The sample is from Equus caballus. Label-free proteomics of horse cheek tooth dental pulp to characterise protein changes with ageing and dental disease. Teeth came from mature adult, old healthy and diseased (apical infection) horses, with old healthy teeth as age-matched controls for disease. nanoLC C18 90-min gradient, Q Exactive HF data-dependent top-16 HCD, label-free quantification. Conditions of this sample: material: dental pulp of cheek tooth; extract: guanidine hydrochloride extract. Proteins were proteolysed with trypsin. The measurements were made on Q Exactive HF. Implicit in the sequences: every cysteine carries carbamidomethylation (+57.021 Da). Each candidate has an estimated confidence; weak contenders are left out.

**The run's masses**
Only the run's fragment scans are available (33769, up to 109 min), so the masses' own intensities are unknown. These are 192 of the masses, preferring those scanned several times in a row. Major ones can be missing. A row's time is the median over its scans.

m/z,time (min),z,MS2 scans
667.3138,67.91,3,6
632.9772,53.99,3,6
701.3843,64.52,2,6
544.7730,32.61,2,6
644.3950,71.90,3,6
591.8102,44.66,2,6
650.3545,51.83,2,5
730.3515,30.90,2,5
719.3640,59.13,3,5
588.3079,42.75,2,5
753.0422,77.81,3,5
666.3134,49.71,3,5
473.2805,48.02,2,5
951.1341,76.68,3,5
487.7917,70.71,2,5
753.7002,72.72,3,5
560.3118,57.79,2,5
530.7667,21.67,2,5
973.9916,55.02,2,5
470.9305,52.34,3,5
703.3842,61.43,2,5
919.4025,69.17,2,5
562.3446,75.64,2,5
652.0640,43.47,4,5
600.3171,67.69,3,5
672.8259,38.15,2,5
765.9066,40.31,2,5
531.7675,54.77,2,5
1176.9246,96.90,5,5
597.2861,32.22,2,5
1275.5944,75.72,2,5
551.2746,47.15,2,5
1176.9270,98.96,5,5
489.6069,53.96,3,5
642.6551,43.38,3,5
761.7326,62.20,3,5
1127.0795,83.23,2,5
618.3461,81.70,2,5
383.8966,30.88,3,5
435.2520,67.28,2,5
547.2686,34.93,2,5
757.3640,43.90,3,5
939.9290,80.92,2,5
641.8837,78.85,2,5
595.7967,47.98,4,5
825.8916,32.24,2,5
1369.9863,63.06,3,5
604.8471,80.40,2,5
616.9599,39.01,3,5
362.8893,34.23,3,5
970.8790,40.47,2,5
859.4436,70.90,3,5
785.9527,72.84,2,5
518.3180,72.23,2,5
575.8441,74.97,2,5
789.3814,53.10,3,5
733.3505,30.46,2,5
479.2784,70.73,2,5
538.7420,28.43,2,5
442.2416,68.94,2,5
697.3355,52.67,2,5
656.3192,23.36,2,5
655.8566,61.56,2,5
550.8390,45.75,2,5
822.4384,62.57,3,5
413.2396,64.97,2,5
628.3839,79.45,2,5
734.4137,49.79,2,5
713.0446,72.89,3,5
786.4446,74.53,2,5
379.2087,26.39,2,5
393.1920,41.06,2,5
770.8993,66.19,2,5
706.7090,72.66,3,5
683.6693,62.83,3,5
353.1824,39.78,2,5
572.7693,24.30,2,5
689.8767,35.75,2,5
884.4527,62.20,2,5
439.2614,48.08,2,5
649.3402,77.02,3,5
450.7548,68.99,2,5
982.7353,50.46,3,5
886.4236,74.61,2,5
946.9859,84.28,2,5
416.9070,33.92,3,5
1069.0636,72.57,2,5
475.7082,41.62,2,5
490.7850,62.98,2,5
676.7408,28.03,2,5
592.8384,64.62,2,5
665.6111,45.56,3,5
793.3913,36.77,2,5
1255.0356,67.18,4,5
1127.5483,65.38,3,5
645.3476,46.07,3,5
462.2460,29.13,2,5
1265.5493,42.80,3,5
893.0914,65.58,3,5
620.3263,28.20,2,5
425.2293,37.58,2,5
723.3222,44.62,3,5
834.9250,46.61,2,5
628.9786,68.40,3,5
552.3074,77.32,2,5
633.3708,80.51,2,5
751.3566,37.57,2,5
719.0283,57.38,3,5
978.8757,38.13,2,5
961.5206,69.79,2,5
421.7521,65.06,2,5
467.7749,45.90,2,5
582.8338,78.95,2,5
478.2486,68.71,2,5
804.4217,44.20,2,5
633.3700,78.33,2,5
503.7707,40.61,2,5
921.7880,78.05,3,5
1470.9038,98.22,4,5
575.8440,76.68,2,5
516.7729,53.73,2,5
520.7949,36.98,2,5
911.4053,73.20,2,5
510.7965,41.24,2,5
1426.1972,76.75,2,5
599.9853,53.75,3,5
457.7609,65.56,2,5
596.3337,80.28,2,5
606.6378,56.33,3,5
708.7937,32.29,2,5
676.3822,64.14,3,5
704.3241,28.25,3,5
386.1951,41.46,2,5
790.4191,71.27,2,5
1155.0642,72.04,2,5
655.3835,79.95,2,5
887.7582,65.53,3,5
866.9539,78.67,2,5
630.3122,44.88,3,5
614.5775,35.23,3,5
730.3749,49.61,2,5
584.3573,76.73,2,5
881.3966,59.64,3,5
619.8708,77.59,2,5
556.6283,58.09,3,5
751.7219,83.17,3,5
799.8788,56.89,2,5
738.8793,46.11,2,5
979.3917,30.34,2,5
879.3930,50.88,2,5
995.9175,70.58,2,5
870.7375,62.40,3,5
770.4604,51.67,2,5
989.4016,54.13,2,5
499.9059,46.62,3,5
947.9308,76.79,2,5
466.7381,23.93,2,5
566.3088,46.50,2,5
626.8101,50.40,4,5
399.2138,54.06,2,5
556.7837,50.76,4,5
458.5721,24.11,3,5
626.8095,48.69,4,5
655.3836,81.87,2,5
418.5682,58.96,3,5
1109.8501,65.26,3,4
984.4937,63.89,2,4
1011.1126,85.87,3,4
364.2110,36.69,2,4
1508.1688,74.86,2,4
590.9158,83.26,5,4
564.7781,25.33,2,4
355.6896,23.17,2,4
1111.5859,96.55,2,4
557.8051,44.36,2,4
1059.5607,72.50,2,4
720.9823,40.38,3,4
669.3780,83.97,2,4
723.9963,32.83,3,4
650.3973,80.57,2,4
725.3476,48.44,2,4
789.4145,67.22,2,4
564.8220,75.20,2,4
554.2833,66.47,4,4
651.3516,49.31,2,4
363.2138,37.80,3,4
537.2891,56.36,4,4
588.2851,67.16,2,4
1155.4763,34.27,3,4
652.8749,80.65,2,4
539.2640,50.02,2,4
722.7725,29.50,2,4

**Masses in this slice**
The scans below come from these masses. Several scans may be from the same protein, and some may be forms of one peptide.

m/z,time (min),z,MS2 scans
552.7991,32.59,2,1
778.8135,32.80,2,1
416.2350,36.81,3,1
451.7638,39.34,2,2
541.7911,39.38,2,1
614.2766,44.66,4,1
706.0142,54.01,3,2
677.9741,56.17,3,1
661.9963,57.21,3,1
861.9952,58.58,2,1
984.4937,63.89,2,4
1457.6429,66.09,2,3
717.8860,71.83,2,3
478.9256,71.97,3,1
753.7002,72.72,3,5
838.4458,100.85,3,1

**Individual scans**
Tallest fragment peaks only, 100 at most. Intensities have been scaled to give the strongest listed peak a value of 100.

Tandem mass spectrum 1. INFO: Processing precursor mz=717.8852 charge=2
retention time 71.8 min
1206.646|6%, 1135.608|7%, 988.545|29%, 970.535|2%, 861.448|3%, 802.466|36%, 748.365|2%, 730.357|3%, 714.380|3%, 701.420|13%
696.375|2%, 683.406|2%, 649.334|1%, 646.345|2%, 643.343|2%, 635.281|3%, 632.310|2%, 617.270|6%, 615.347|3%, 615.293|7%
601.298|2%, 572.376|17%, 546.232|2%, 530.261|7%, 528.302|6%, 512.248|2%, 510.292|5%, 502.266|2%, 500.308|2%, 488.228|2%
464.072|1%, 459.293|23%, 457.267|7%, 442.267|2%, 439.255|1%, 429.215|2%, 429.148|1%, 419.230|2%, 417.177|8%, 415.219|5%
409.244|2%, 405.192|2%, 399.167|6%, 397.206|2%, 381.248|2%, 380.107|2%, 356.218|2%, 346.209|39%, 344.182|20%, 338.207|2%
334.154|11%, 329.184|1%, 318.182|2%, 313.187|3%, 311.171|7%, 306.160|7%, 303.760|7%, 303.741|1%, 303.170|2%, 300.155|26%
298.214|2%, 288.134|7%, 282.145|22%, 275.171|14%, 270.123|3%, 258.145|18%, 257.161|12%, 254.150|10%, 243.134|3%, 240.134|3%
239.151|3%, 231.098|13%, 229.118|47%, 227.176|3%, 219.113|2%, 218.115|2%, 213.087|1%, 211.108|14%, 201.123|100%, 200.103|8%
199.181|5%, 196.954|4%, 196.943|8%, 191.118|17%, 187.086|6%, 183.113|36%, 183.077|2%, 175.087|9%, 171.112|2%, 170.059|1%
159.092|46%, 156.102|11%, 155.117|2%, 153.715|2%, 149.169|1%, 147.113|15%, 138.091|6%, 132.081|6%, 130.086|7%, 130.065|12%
Labelled peaks: 147.113 = y1, 275.171 = y2, 346.209 = y3, 459.293 = y4, 572.376 = y5, 701.420 = y6, 802.466 = y7, 988.545 = y8, 1135.608 = y9, 1206.646 = y10, 229.118 = b2, 300.155 = b3, 130.086 = y1-NH3, 257.161 = y2-H2O, 258.145 = y2-NH3, 329.184 = y3-NH3, 442.267 = y4-NH3, 683.406 = y6-H2O, 970.535 = y8-H2O, 211.108 = b2-H2O, 282.145 = b3-H2O, 429.215 = b4-H2O, 615.293 = b5-H2O, 201.123 = a2, 171.112 = int. VA, 191.118 = int. AF-CO, 199.181 = int. LL-CO, 200.103 = int. AQ, 213.087 = int. TE-H2O, 219.113 = int. AF, 227.176 = int. LL, 231.098 = int. TE, 243.134 = int. EL, 270.123 = int. WT-H2O, 288.134 = int. WT, 298.214 = int. LLA, 306.160 = int. FW-CO, 313.187 = int. LAQ, 318.182 = int. VAF, 334.154 = int. FW, 338.207 = int. ELL-H2O, 344.182 = int. TEL, 356.218 = int. ELL, 399.167 = int. WTE-H2O, 405.192 = int. AFW, 417.177 = int. WTE, 457.267 = int. TELL, 530.261 = int. WTEL, 159.092 = immonium W
Matches: {"EVAFWTELLAQK": 0.99}

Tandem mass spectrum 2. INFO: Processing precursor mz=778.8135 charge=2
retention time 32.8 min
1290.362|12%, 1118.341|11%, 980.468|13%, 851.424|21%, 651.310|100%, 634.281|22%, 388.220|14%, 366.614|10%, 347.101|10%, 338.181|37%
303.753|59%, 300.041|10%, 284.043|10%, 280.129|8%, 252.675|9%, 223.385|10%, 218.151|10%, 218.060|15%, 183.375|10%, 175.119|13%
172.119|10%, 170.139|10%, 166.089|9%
Labelled peaks: 175.119 = y1, 338.181 = y2, 651.310 = y5, 851.424 = y7, 980.468 = y8, 218.060 = b2, 347.101 = b3, 634.281 = y5-NH3
Matches: {"CGEDDETVPSEYR": 0.99}

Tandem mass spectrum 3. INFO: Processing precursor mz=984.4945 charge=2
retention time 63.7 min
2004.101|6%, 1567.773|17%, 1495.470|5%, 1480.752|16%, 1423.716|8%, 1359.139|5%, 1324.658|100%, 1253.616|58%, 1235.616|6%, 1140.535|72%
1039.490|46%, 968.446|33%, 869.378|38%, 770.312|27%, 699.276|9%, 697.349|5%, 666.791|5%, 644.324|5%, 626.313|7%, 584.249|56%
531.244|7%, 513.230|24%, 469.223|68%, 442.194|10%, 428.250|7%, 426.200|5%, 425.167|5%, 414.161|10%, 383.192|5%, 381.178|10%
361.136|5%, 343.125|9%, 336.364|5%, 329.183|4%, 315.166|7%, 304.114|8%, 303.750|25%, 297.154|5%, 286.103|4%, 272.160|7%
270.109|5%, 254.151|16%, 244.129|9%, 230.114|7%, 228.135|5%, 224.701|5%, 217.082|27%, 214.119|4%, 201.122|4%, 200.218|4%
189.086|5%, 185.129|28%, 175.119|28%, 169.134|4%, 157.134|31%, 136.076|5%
Labelled peaks: 175.119 = y1, 469.223 = y3, 584.249 = y4, 699.276 = y5, 770.312 = y6, 869.378 = y7, 968.446 = y8, 1039.490 = y9, 1140.535 = y10, 1253.616 = y11, 1324.658 = y12, 1423.716 = y13, 1480.752 = y14, 1567.773 = y15, 185.129 = b2, 272.160 = b3, 644.324 = b7, 1235.616 = y11-H2O, 254.151 = b3-H2O, 383.192 = b4-H2O, 626.313 = b7-H2O, 697.349 = b8-H2O, 157.134 = a2, 189.086 = int. SE-CO, 201.122 = int. IS, 217.082 = int. SE, 228.135 = int. GVA, 244.129 = int. SGV, 286.103 = int. SES-H2O, 304.114 = int. SES, 315.166 = int. SGVA, 361.136 = int. SESG, 136.076 = immonium Y
Matches: {"AISESGVALTAVVADDYMR": 0.99}

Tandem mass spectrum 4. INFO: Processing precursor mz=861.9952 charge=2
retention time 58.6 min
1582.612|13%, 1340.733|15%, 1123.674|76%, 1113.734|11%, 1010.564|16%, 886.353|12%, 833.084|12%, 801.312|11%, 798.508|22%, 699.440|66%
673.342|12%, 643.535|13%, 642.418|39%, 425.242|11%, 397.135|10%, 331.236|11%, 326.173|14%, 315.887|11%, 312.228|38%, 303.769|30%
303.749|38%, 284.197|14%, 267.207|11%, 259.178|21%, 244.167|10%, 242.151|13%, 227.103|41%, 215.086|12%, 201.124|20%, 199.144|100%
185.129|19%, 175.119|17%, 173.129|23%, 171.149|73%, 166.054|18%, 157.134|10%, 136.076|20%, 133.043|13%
Labelled peaks: 331.236 = y3, 642.418 = y6, 699.440 = y7, 798.508 = y8, 1123.674 = y11, 1340.733 = y13, 199.144 = b2, 312.228 = b3, 201.124 = y2-NH3, 171.149 = a2, 157.134 = int. LA-CO, 185.129 = int. LA, 227.103 = int. PE, 242.151 = int. LAG, 284.197 = int. VLA, 326.173 = int. PEV, 425.242 = int. PEVV, 133.043 = immonium C(cam)
Matches: {"VVLAGCPEVVGPTLLAK": 0.99}

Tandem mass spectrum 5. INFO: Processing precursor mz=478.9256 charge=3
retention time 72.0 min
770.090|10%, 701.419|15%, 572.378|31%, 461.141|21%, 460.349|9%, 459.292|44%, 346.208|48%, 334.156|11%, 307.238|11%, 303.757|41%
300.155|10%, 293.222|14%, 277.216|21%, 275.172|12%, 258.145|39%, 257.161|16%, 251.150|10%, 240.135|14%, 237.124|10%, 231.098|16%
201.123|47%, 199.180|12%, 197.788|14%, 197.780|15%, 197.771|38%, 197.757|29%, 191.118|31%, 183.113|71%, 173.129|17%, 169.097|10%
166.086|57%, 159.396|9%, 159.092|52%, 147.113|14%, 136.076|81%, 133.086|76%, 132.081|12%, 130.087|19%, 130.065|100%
Same neutral mass as scan 1, at another charge and at about the same time. Shared peaks include that scan's b3, y1, y2, y3, y4, y5 and y6.
Labelled peaks: 147.113 = y1, 275.172 = y2, 346.208 = y3, 459.292 = y4, 572.378 = y5, 701.419 = y6, 300.155 = b3, 130.087 = y1-NH3, 257.161 = y2-H2O, 258.145 = y2-NH3, 201.123 = a2, 159.092 = immonium W
Matches: {"EVAFWTELLAQK": 0.99}

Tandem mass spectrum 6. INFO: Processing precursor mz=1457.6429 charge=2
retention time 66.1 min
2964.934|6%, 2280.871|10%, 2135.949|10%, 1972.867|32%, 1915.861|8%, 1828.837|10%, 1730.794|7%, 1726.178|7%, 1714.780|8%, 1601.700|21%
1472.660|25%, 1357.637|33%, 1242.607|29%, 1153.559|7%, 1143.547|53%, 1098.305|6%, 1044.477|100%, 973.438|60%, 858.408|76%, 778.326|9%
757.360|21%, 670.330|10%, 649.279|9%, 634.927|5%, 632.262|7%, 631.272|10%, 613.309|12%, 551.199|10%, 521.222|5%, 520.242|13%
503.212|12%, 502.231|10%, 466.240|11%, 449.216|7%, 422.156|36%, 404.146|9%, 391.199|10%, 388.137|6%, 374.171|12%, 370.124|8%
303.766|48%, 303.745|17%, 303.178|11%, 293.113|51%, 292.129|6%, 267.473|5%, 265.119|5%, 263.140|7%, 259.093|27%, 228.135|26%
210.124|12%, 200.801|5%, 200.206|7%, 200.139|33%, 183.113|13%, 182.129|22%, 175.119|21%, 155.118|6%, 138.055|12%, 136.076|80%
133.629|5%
Labelled peaks: no assignments
Matches: unknown

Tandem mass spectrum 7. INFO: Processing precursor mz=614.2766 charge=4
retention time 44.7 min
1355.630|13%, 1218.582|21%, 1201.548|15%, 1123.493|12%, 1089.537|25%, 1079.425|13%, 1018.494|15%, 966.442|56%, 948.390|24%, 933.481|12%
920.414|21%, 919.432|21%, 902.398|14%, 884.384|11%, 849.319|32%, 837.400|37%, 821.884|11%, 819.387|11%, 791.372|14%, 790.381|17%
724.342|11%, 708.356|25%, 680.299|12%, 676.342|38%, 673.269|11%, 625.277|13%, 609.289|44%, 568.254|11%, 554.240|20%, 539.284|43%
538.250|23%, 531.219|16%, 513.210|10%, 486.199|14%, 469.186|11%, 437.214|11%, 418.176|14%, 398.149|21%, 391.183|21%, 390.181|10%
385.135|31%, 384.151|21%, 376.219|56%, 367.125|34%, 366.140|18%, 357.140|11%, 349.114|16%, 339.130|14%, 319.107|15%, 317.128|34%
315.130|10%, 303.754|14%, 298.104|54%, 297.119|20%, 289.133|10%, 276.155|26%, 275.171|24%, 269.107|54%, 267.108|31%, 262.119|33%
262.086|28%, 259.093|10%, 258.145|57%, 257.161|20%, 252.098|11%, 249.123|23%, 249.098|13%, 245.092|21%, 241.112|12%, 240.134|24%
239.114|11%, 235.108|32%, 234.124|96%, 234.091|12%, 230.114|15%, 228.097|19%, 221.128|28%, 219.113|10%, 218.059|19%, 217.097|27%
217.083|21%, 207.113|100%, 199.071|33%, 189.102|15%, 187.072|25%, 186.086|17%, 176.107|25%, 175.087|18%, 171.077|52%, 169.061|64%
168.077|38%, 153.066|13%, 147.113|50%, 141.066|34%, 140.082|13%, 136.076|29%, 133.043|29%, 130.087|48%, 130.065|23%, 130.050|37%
Labelled peaks: 147.113 = y1, 275.171 = y2, 376.219 = y3, 539.284 = y4, 676.342 = y5, 790.381 = y6, 919.432 = y7, 1018.494 = y8, 1089.537 = y9, 1218.582 = y10, 1355.630 = y11, 186.086 = b2, 130.087 = y1-NH3, 257.161 = y2-H2O, 258.145 = y2-NH3, 902.398 = y7-NH3, 1201.548 = y10-NH3, 168.077 = b2-H2O, 169.061 = b2-NH3, 317.128 = int. CGV, 319.107 = int. TCG, 418.176 = int. TCGV, 437.214 = int. HEAV, 513.210 = int. VM(ox)HE, 133.043 = immonium C(cam), 136.076 = immonium Y
Matches: {"QGTTFTCGVM(ox)HEAVENHYTQK": 0.98}

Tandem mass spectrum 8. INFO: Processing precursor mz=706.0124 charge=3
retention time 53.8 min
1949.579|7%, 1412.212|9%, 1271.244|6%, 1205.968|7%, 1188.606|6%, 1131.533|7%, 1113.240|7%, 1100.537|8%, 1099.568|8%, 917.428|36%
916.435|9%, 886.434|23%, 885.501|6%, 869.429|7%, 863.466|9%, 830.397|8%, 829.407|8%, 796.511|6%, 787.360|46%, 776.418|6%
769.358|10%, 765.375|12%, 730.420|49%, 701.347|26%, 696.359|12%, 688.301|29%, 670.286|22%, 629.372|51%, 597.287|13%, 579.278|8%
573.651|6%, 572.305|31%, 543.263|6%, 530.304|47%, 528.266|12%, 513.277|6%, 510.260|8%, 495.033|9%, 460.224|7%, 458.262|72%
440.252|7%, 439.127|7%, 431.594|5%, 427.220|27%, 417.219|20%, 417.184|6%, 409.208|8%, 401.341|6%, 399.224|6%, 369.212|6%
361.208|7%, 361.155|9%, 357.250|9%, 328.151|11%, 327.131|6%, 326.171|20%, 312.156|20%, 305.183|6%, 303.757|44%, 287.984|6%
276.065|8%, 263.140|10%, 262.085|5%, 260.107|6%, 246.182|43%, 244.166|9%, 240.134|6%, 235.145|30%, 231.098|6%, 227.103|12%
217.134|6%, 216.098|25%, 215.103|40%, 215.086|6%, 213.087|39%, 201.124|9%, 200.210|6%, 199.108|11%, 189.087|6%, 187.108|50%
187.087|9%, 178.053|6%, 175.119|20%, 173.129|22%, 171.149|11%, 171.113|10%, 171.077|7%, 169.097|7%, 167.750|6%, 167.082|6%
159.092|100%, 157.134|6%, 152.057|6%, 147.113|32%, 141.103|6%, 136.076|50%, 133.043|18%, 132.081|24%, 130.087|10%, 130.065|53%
Labelled peaks: 147.113 = y1, 246.182 = y2, 361.208 = y3, 458.262 = y4, 572.305 = y5, 701.347 = y6, 830.397 = y7, 917.428 = y8, 199.108 = b2, 328.151 = b3, 427.220 = b4, 528.266 = b5, 688.301 = b6, 787.360 = b7, 886.434 = b8, 1100.537 = b10, 130.087 = y1-NH3, 440.252 = y4-H2O, 409.208 = b4-H2O, 510.260 = b5-H2O, 670.286 = b6-H2O, 769.358 = b7-H2O, 171.113 = a2, 399.224 = a4, 312.156 = int. PDV, 326.171 = int. PEV, 327.131 = int. NPD, 361.155 = int. VTC, 460.224 = int. VTCV, 133.043 = immonium C(cam)
Matches: {"TPEVTCVVVDVSQ(deam)ENPDVK": 0.85, "TPEVTCVVVDVSQENPDVK as its M+1 isotope": 0.10}

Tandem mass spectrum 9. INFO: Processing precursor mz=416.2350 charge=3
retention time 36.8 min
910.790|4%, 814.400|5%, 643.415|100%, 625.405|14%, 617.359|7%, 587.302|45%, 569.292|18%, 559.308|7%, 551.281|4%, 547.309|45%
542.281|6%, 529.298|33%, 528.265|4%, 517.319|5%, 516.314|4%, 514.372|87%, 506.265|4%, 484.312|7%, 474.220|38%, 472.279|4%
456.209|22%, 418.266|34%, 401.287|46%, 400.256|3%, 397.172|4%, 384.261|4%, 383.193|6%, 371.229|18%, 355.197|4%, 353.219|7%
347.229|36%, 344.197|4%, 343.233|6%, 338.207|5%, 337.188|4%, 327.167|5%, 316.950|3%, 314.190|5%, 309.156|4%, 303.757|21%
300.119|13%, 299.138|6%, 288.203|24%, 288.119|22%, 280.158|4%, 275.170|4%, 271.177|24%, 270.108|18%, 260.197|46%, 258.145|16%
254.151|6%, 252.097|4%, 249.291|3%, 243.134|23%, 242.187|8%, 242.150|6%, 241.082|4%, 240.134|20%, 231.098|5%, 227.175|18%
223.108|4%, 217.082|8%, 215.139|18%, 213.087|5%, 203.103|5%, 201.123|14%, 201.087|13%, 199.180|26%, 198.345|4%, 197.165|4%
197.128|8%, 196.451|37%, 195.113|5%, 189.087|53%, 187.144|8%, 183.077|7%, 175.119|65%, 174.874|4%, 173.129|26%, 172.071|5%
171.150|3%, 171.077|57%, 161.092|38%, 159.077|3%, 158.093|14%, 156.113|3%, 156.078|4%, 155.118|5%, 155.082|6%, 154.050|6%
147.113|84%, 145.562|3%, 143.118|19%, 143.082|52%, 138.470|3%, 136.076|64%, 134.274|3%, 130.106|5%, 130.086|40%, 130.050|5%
Labelled peaks: 147.113 = y1, 260.197 = y2, 347.229 = y3, 418.266 = y4, 547.309 = y5, 217.082 = b2, 474.220 = b4, 587.302 = b5, 130.086 = y1-NH3, 242.187 = y2-H2O, 400.256 = y4-H2O, 201.123 = y4-NH3²⁺, 529.298 = y5-H2O, 327.167 = b3-H2O, 456.209 = b4-H2O, 569.292 = b5-H2O, 542.281 = b10-NH3²⁺, 189.087 = a2, 559.308 = a5, 270.108 = int. EAS-H2O, 288.119 = int. EAS, 353.219 = int. KEL-H2O, 371.229 = int. KEL, 484.312 = int. KELL
Matches: {"SEKELLEASLK": 0.99}

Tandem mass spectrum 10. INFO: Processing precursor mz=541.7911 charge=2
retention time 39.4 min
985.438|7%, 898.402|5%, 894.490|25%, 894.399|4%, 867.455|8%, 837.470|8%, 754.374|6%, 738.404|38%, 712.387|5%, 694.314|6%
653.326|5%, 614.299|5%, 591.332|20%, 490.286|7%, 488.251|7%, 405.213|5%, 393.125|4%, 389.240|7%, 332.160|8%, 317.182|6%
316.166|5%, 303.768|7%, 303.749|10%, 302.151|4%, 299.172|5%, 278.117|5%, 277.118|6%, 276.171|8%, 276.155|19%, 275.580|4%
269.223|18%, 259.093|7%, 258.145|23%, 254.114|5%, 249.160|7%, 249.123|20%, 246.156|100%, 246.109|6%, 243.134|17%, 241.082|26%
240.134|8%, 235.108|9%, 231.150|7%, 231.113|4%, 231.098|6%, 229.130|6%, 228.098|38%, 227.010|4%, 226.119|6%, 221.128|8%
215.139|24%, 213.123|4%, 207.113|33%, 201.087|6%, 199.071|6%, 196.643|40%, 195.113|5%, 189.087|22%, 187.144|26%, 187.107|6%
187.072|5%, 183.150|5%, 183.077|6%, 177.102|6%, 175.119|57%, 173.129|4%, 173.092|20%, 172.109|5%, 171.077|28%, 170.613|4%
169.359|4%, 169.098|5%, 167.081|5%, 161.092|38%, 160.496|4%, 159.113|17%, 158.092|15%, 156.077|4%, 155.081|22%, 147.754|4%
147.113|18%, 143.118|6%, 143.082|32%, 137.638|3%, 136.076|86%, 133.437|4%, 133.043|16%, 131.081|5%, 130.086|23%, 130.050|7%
Labelled peaks: 147.113 = y1, 276.155 = y2, 389.240 = y3, 490.286 = y4, 591.332 = y5, 738.404 = y6, 837.470 = y7, 894.490 = y8, 189.087 = b2, 246.109 = b3, 130.086 = y1-NH3, 258.145 = y2-H2O, 171.077 = b2-H2O, 228.098 = b3-H2O, 161.092 = a2, 405.213 = int. TGVF
Matches: {"STGVFTTLEK": 0.99}

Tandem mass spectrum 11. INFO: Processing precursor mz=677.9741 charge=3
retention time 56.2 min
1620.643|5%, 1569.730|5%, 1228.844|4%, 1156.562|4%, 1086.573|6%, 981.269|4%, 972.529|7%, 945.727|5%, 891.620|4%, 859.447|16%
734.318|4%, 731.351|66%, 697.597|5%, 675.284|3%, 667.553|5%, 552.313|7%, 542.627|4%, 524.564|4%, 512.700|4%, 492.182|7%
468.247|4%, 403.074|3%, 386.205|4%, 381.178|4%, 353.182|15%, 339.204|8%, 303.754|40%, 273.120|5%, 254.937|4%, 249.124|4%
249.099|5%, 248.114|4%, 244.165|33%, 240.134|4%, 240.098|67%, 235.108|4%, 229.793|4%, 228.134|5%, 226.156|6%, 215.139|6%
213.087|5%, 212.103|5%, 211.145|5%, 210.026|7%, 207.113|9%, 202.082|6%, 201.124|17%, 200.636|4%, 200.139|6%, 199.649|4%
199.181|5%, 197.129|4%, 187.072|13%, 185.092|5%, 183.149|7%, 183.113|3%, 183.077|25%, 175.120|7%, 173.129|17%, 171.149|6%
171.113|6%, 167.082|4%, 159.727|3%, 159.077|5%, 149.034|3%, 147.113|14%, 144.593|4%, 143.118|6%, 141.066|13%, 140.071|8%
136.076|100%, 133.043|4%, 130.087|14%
Labelled peaks: no assignments
Matches: unidentified

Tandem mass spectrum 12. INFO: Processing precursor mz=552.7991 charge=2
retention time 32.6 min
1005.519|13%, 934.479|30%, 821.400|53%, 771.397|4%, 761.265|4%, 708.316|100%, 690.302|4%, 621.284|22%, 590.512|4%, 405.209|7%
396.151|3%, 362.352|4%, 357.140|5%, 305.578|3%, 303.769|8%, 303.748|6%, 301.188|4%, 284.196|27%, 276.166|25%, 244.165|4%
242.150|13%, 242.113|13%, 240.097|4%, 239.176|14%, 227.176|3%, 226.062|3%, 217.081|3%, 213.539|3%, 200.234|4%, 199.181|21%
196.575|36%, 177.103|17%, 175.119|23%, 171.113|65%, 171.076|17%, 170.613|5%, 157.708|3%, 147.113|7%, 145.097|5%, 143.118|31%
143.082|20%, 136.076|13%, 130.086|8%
Labelled peaks: 175.119 = y1, 276.166 = y2, 405.209 = y3, 621.284 = y5, 708.316 = y6, 821.400 = y7, 934.479 = y8, 1005.519 = y9, 171.113 = b2, 284.196 = b3, 690.302 = y6-H2O, 143.118 = a2, 199.181 = int. LI-CO, 217.081 = int. SE, 227.176 = int. LI
Matches: {"VALISSEETR": 0.99}

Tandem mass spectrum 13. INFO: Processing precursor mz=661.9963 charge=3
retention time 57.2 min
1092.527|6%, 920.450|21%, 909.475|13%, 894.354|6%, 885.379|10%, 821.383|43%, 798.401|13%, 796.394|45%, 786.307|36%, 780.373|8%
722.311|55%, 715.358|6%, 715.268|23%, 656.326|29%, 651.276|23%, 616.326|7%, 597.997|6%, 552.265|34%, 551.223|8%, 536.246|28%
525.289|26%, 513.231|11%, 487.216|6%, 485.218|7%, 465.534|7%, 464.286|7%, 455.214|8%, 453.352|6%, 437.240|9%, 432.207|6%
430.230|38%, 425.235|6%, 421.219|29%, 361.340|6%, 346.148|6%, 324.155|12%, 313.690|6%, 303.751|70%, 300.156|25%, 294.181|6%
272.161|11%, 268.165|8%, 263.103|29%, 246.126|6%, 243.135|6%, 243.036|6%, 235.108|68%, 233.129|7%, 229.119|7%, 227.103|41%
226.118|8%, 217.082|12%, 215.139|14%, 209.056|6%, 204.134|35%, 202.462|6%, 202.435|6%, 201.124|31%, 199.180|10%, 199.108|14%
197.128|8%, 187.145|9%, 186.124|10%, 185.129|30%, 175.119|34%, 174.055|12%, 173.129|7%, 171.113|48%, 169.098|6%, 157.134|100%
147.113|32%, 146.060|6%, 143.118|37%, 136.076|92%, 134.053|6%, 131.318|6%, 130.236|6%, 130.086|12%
Against scan 3, the neutral mass is about 15.99 Da heavier. Recurring here: that scan's b2, b3 and y1. Moved by the same mass: that scan's y3 to 485.218, y5 to 715.268, y6 to 786.307, y7 to 885.379.
Labelled peaks: 175.119 = y1, 485.218 = y3, 715.268 = y5, 786.307 = y6, 885.379 = y7, 185.129 = b2, 272.161 = b3, 715.358 = b8, 421.219 = y3-CH4SO, 536.246 = y4-CH4SO, 651.276 = y5-CH4SO, 722.311 = y6-CH4SO, 821.383 = y7-CH4SO, 920.450 = y8-CH4SO, 1092.527 = y10-CH4SO, 157.134 = a2, 656.326 = prec-NH3³⁺, 136.076 = immonium Y
Matches: {"AISESGVALTAVVADDYM(ox)R": 0.90}

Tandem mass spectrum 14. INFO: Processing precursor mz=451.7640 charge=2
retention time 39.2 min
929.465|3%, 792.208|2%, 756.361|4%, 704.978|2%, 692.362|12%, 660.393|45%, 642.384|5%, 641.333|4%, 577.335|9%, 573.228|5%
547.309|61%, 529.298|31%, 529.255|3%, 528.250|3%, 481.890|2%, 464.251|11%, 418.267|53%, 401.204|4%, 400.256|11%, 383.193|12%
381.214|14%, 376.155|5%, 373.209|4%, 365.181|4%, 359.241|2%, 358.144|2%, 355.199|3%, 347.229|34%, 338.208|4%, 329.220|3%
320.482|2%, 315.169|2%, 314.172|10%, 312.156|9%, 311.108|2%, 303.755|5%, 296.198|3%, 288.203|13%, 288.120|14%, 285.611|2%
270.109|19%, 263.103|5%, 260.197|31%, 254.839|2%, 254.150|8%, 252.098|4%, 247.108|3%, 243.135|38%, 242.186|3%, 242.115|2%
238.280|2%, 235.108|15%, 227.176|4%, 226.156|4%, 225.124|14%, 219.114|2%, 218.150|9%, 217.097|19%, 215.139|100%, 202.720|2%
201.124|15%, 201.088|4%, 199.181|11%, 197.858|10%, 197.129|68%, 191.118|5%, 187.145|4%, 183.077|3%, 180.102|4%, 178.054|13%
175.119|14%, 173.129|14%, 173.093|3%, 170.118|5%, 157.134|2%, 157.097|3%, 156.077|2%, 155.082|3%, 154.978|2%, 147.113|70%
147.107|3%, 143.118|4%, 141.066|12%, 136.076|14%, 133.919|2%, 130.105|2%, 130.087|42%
Against scan 9, this peptide measures about 344.17 Da lighter. The peaks in common include that scan's y1, y2, y3, y4 and y5. Moved by the same mass: scan 9's b5 to 243.135 (b2 here).
Labelled peaks: 147.113 = y1, 260.197 = y2, 347.229 = y3, 418.267 = y4, 547.309 = y5, 660.393 = y6, 243.135 = b2, 130.087 = y1-NH3, 242.186 = y2-H2O, 329.220 = y3-H2O, 400.256 = y4-H2O, 201.124 = y4-NH3²⁺, 529.298 = y5-H2O, 642.384 = y6-H2O, 225.124 = b2-H2O, 338.208 = b3-H2O, 215.139 = a2, 173.093 = int. EA-CO, 183.077 = int. EA-H2O, 199.181 = int. LL-CO, 201.088 = int. EA, 227.176 = int. LL, 270.109 = int. EAS-H2O, 288.120 = int. EAS, 314.172 = int. LEA, 401.204 = int. LEAS
Matches: {"ELLEASLK": 0.99}

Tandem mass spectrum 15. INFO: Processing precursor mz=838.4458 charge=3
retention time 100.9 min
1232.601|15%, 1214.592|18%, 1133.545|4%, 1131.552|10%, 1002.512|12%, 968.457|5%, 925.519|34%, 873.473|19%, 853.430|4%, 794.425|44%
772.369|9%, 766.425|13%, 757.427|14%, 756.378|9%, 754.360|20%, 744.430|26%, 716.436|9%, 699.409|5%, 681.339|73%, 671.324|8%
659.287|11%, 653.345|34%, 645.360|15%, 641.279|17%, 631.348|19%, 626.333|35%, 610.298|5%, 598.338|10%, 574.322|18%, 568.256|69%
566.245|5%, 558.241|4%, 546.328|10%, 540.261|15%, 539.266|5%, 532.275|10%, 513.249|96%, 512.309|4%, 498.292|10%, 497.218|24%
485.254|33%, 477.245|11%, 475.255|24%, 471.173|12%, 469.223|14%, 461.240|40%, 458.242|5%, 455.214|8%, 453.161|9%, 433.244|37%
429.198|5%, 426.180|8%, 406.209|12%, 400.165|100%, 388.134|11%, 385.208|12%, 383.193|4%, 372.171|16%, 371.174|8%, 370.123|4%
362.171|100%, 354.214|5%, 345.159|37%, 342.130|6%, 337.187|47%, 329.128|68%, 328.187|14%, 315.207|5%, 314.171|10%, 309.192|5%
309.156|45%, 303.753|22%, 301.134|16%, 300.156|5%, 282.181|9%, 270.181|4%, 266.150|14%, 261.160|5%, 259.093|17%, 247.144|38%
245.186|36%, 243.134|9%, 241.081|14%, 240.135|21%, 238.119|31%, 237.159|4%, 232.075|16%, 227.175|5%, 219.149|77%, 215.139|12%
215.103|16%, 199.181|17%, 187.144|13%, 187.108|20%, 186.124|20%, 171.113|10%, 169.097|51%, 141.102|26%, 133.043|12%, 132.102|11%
Labelled peaks: 132.102 = y1, 245.186 = y2, 757.427 = y7, 925.519 = y9, 247.144 = b2, 362.171 = b3, 461.240 = b4, 574.322 = b5, 631.348 = b6, 744.430 = b7, 873.473 = b8, 1002.512 = b9, 1131.552 = b10, 1232.601 = b11, 227.175 = y2-H2O, 1214.592 = b11-H2O, 219.149 = a2, 433.244 = a4, 546.328 = a5, 716.436 = a7, 240.135 = int. APA, 266.150 = int. PAP, 270.181 = int. VLG, 300.156 = int. GLE, 314.171 = int. VDV, 328.187 = int. DVL, 329.128 = int. PAC, 337.187 = int. PAPA, 345.159 = int. CAL, 370.123 = int. EEE-H2O, 385.208 = int. DVLG, 388.134 = int. EEE, 400.165 = int. APAC, 429.198 = int. GLEE, 458.242 = int. CALL, 497.218 = int. PAPAC, 513.249 = int. PACAL, 568.256 = int. PAPACA, 626.333 = int. PACALL, 133.043 = immonium C(cam)
Matches: {"FVDVLGLEEETLGSVPAPACALLL": 0.99}

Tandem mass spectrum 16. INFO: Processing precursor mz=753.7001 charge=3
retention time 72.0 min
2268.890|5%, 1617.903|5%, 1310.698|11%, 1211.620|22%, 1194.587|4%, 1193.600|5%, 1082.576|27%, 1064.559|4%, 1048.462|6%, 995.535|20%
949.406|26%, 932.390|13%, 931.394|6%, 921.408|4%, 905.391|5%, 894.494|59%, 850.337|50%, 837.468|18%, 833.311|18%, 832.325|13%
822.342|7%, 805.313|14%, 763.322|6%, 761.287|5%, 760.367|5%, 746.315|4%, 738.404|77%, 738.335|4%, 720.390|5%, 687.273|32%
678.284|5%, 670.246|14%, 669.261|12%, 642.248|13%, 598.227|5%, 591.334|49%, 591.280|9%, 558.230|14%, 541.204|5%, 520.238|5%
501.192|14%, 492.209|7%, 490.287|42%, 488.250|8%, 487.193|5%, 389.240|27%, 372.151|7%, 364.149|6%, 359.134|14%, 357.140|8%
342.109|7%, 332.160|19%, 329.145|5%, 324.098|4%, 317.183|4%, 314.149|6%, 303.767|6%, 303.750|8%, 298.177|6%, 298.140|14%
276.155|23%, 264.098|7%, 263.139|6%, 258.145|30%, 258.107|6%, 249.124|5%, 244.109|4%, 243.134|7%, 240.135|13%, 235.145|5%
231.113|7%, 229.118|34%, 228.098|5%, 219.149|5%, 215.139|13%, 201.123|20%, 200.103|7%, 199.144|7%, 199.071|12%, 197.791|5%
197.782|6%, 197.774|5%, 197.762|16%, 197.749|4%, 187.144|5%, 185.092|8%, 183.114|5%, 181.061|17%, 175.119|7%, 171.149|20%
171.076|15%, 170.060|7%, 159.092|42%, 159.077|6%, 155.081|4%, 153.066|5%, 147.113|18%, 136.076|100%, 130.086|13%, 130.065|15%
Against scan 10, the neutral mass is about 1176.51 Da heavier. The peaks in common include scan 10's y1, y2, y3, y4, y5, y6, y7 and y8.
Labelled peaks: 147.113 = y1, 276.155 = y2, 389.240 = y3, 490.287 = y4, 591.334 = y5, 738.404 = y6, 837.468 = y7, 894.494 = y8, 995.535 = y9, 1082.576 = y10, 1211.620 = y11, 244.109 = b2, 359.134 = b3, 487.193 = b5, 558.230 = b6, 687.273 = b7, 850.337 = b8, 949.406 = b9, 130.086 = y1-NH3, 258.145 = y2-H2O, 720.390 = y6-H2O, 1064.559 = y10-H2O, 1193.600 = y11-H2O, 1194.587 = y11-NH3, 669.261 = b7-H2O, 832.325 = b8-H2O, 931.394 = b9-H2O, 822.342 = a8, 921.408 = a9, 159.077 = int. TG, 171.149 = int. VV-CO, 187.144 = int. TL-CO, 199.144 = int. VV, 200.103 = int. AGA, 201.123 = int. VE-CO, 215.139 = int. TL, 229.118 = int. VE, 231.113 = int. FT-H2O, 235.145 = int. YV-CO, 243.134 = int. LE, 249.124 = int. FT, 258.107 = int. GAE, 263.139 = int. YV, 329.145 = int. AGAE, 364.149 = int. AEY, 136.076 = immonium Y, 159.092 = immonium W
Matches: {"WGDAGAEYVVESTGVFTTLEK": 0.99}

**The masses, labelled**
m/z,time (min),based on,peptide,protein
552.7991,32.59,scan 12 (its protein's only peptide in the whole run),VALISSEETR,VASN (rests on one peptide)
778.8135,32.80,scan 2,CGEDDETVPSEYR,CAST
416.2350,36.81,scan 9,SEKELLEASLK,Carboxylic ester hydrolase (A0A9L0SFT5)
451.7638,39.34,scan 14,ELLEASLK,Carboxylic ester hydrolase (A0A9L0SFT5)
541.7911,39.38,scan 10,STGVFTTLEK,GAPDH
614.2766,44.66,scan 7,QGTTFTCGVM(ox)HEAVENHYTQK,IGHM
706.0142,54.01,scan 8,TPEVTCVVVDVSQ(deam)ENPDVK,IGHM
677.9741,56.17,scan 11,unassigned,-
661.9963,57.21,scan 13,AISESGVALTAVVADDYM(ox)R,Carboxylic ester hydrolase (A0A9L0SFT5)
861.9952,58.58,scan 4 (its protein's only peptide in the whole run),VVLAGCPEVVGPTLLAK,L3HYPDH (rests on one peptide)
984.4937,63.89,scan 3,AISESGVALTAVVADDYMR,Carboxylic ester hydrolase (A0A9L0SFT5)
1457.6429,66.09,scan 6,unassigned,-
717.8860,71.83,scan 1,EVAFWTELLAQK,Carboxylic ester hydrolase (A0A9L0SFT5)
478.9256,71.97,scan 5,EVAFWTELLAQK,Carboxylic ester hydrolase (A0A9L0SFT5)
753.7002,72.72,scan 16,WGDAGAEYVVESTGVFTTLEK,GAPDH
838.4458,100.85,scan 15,FVDVLGLEEETLGSVPAPACALLL,UCHL1

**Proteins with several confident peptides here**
- Scans 1, 3, 5, 9, 13 and 14: 4 peptides of Carboxylic ester hydrolase (LOC100050685, A0A9L0SFT5). These scans cover residues 244-262, 290-300 and 529-540 of its 550 residues.
- Scans 7 and 8: 2 peptides of Immunoglobulin heavy constant mu (IGHM, A0A3Q2I9S7). These scans cover residues 172-190 and 337-357 of its 453 residues.
- Scans 10 and 16: 2 peptides of Glyceraldehyde-3-phosphate dehydrogenase (GAPDH, A0A9L0SCR2). These scans cover residues 99-119 of its 347 residues.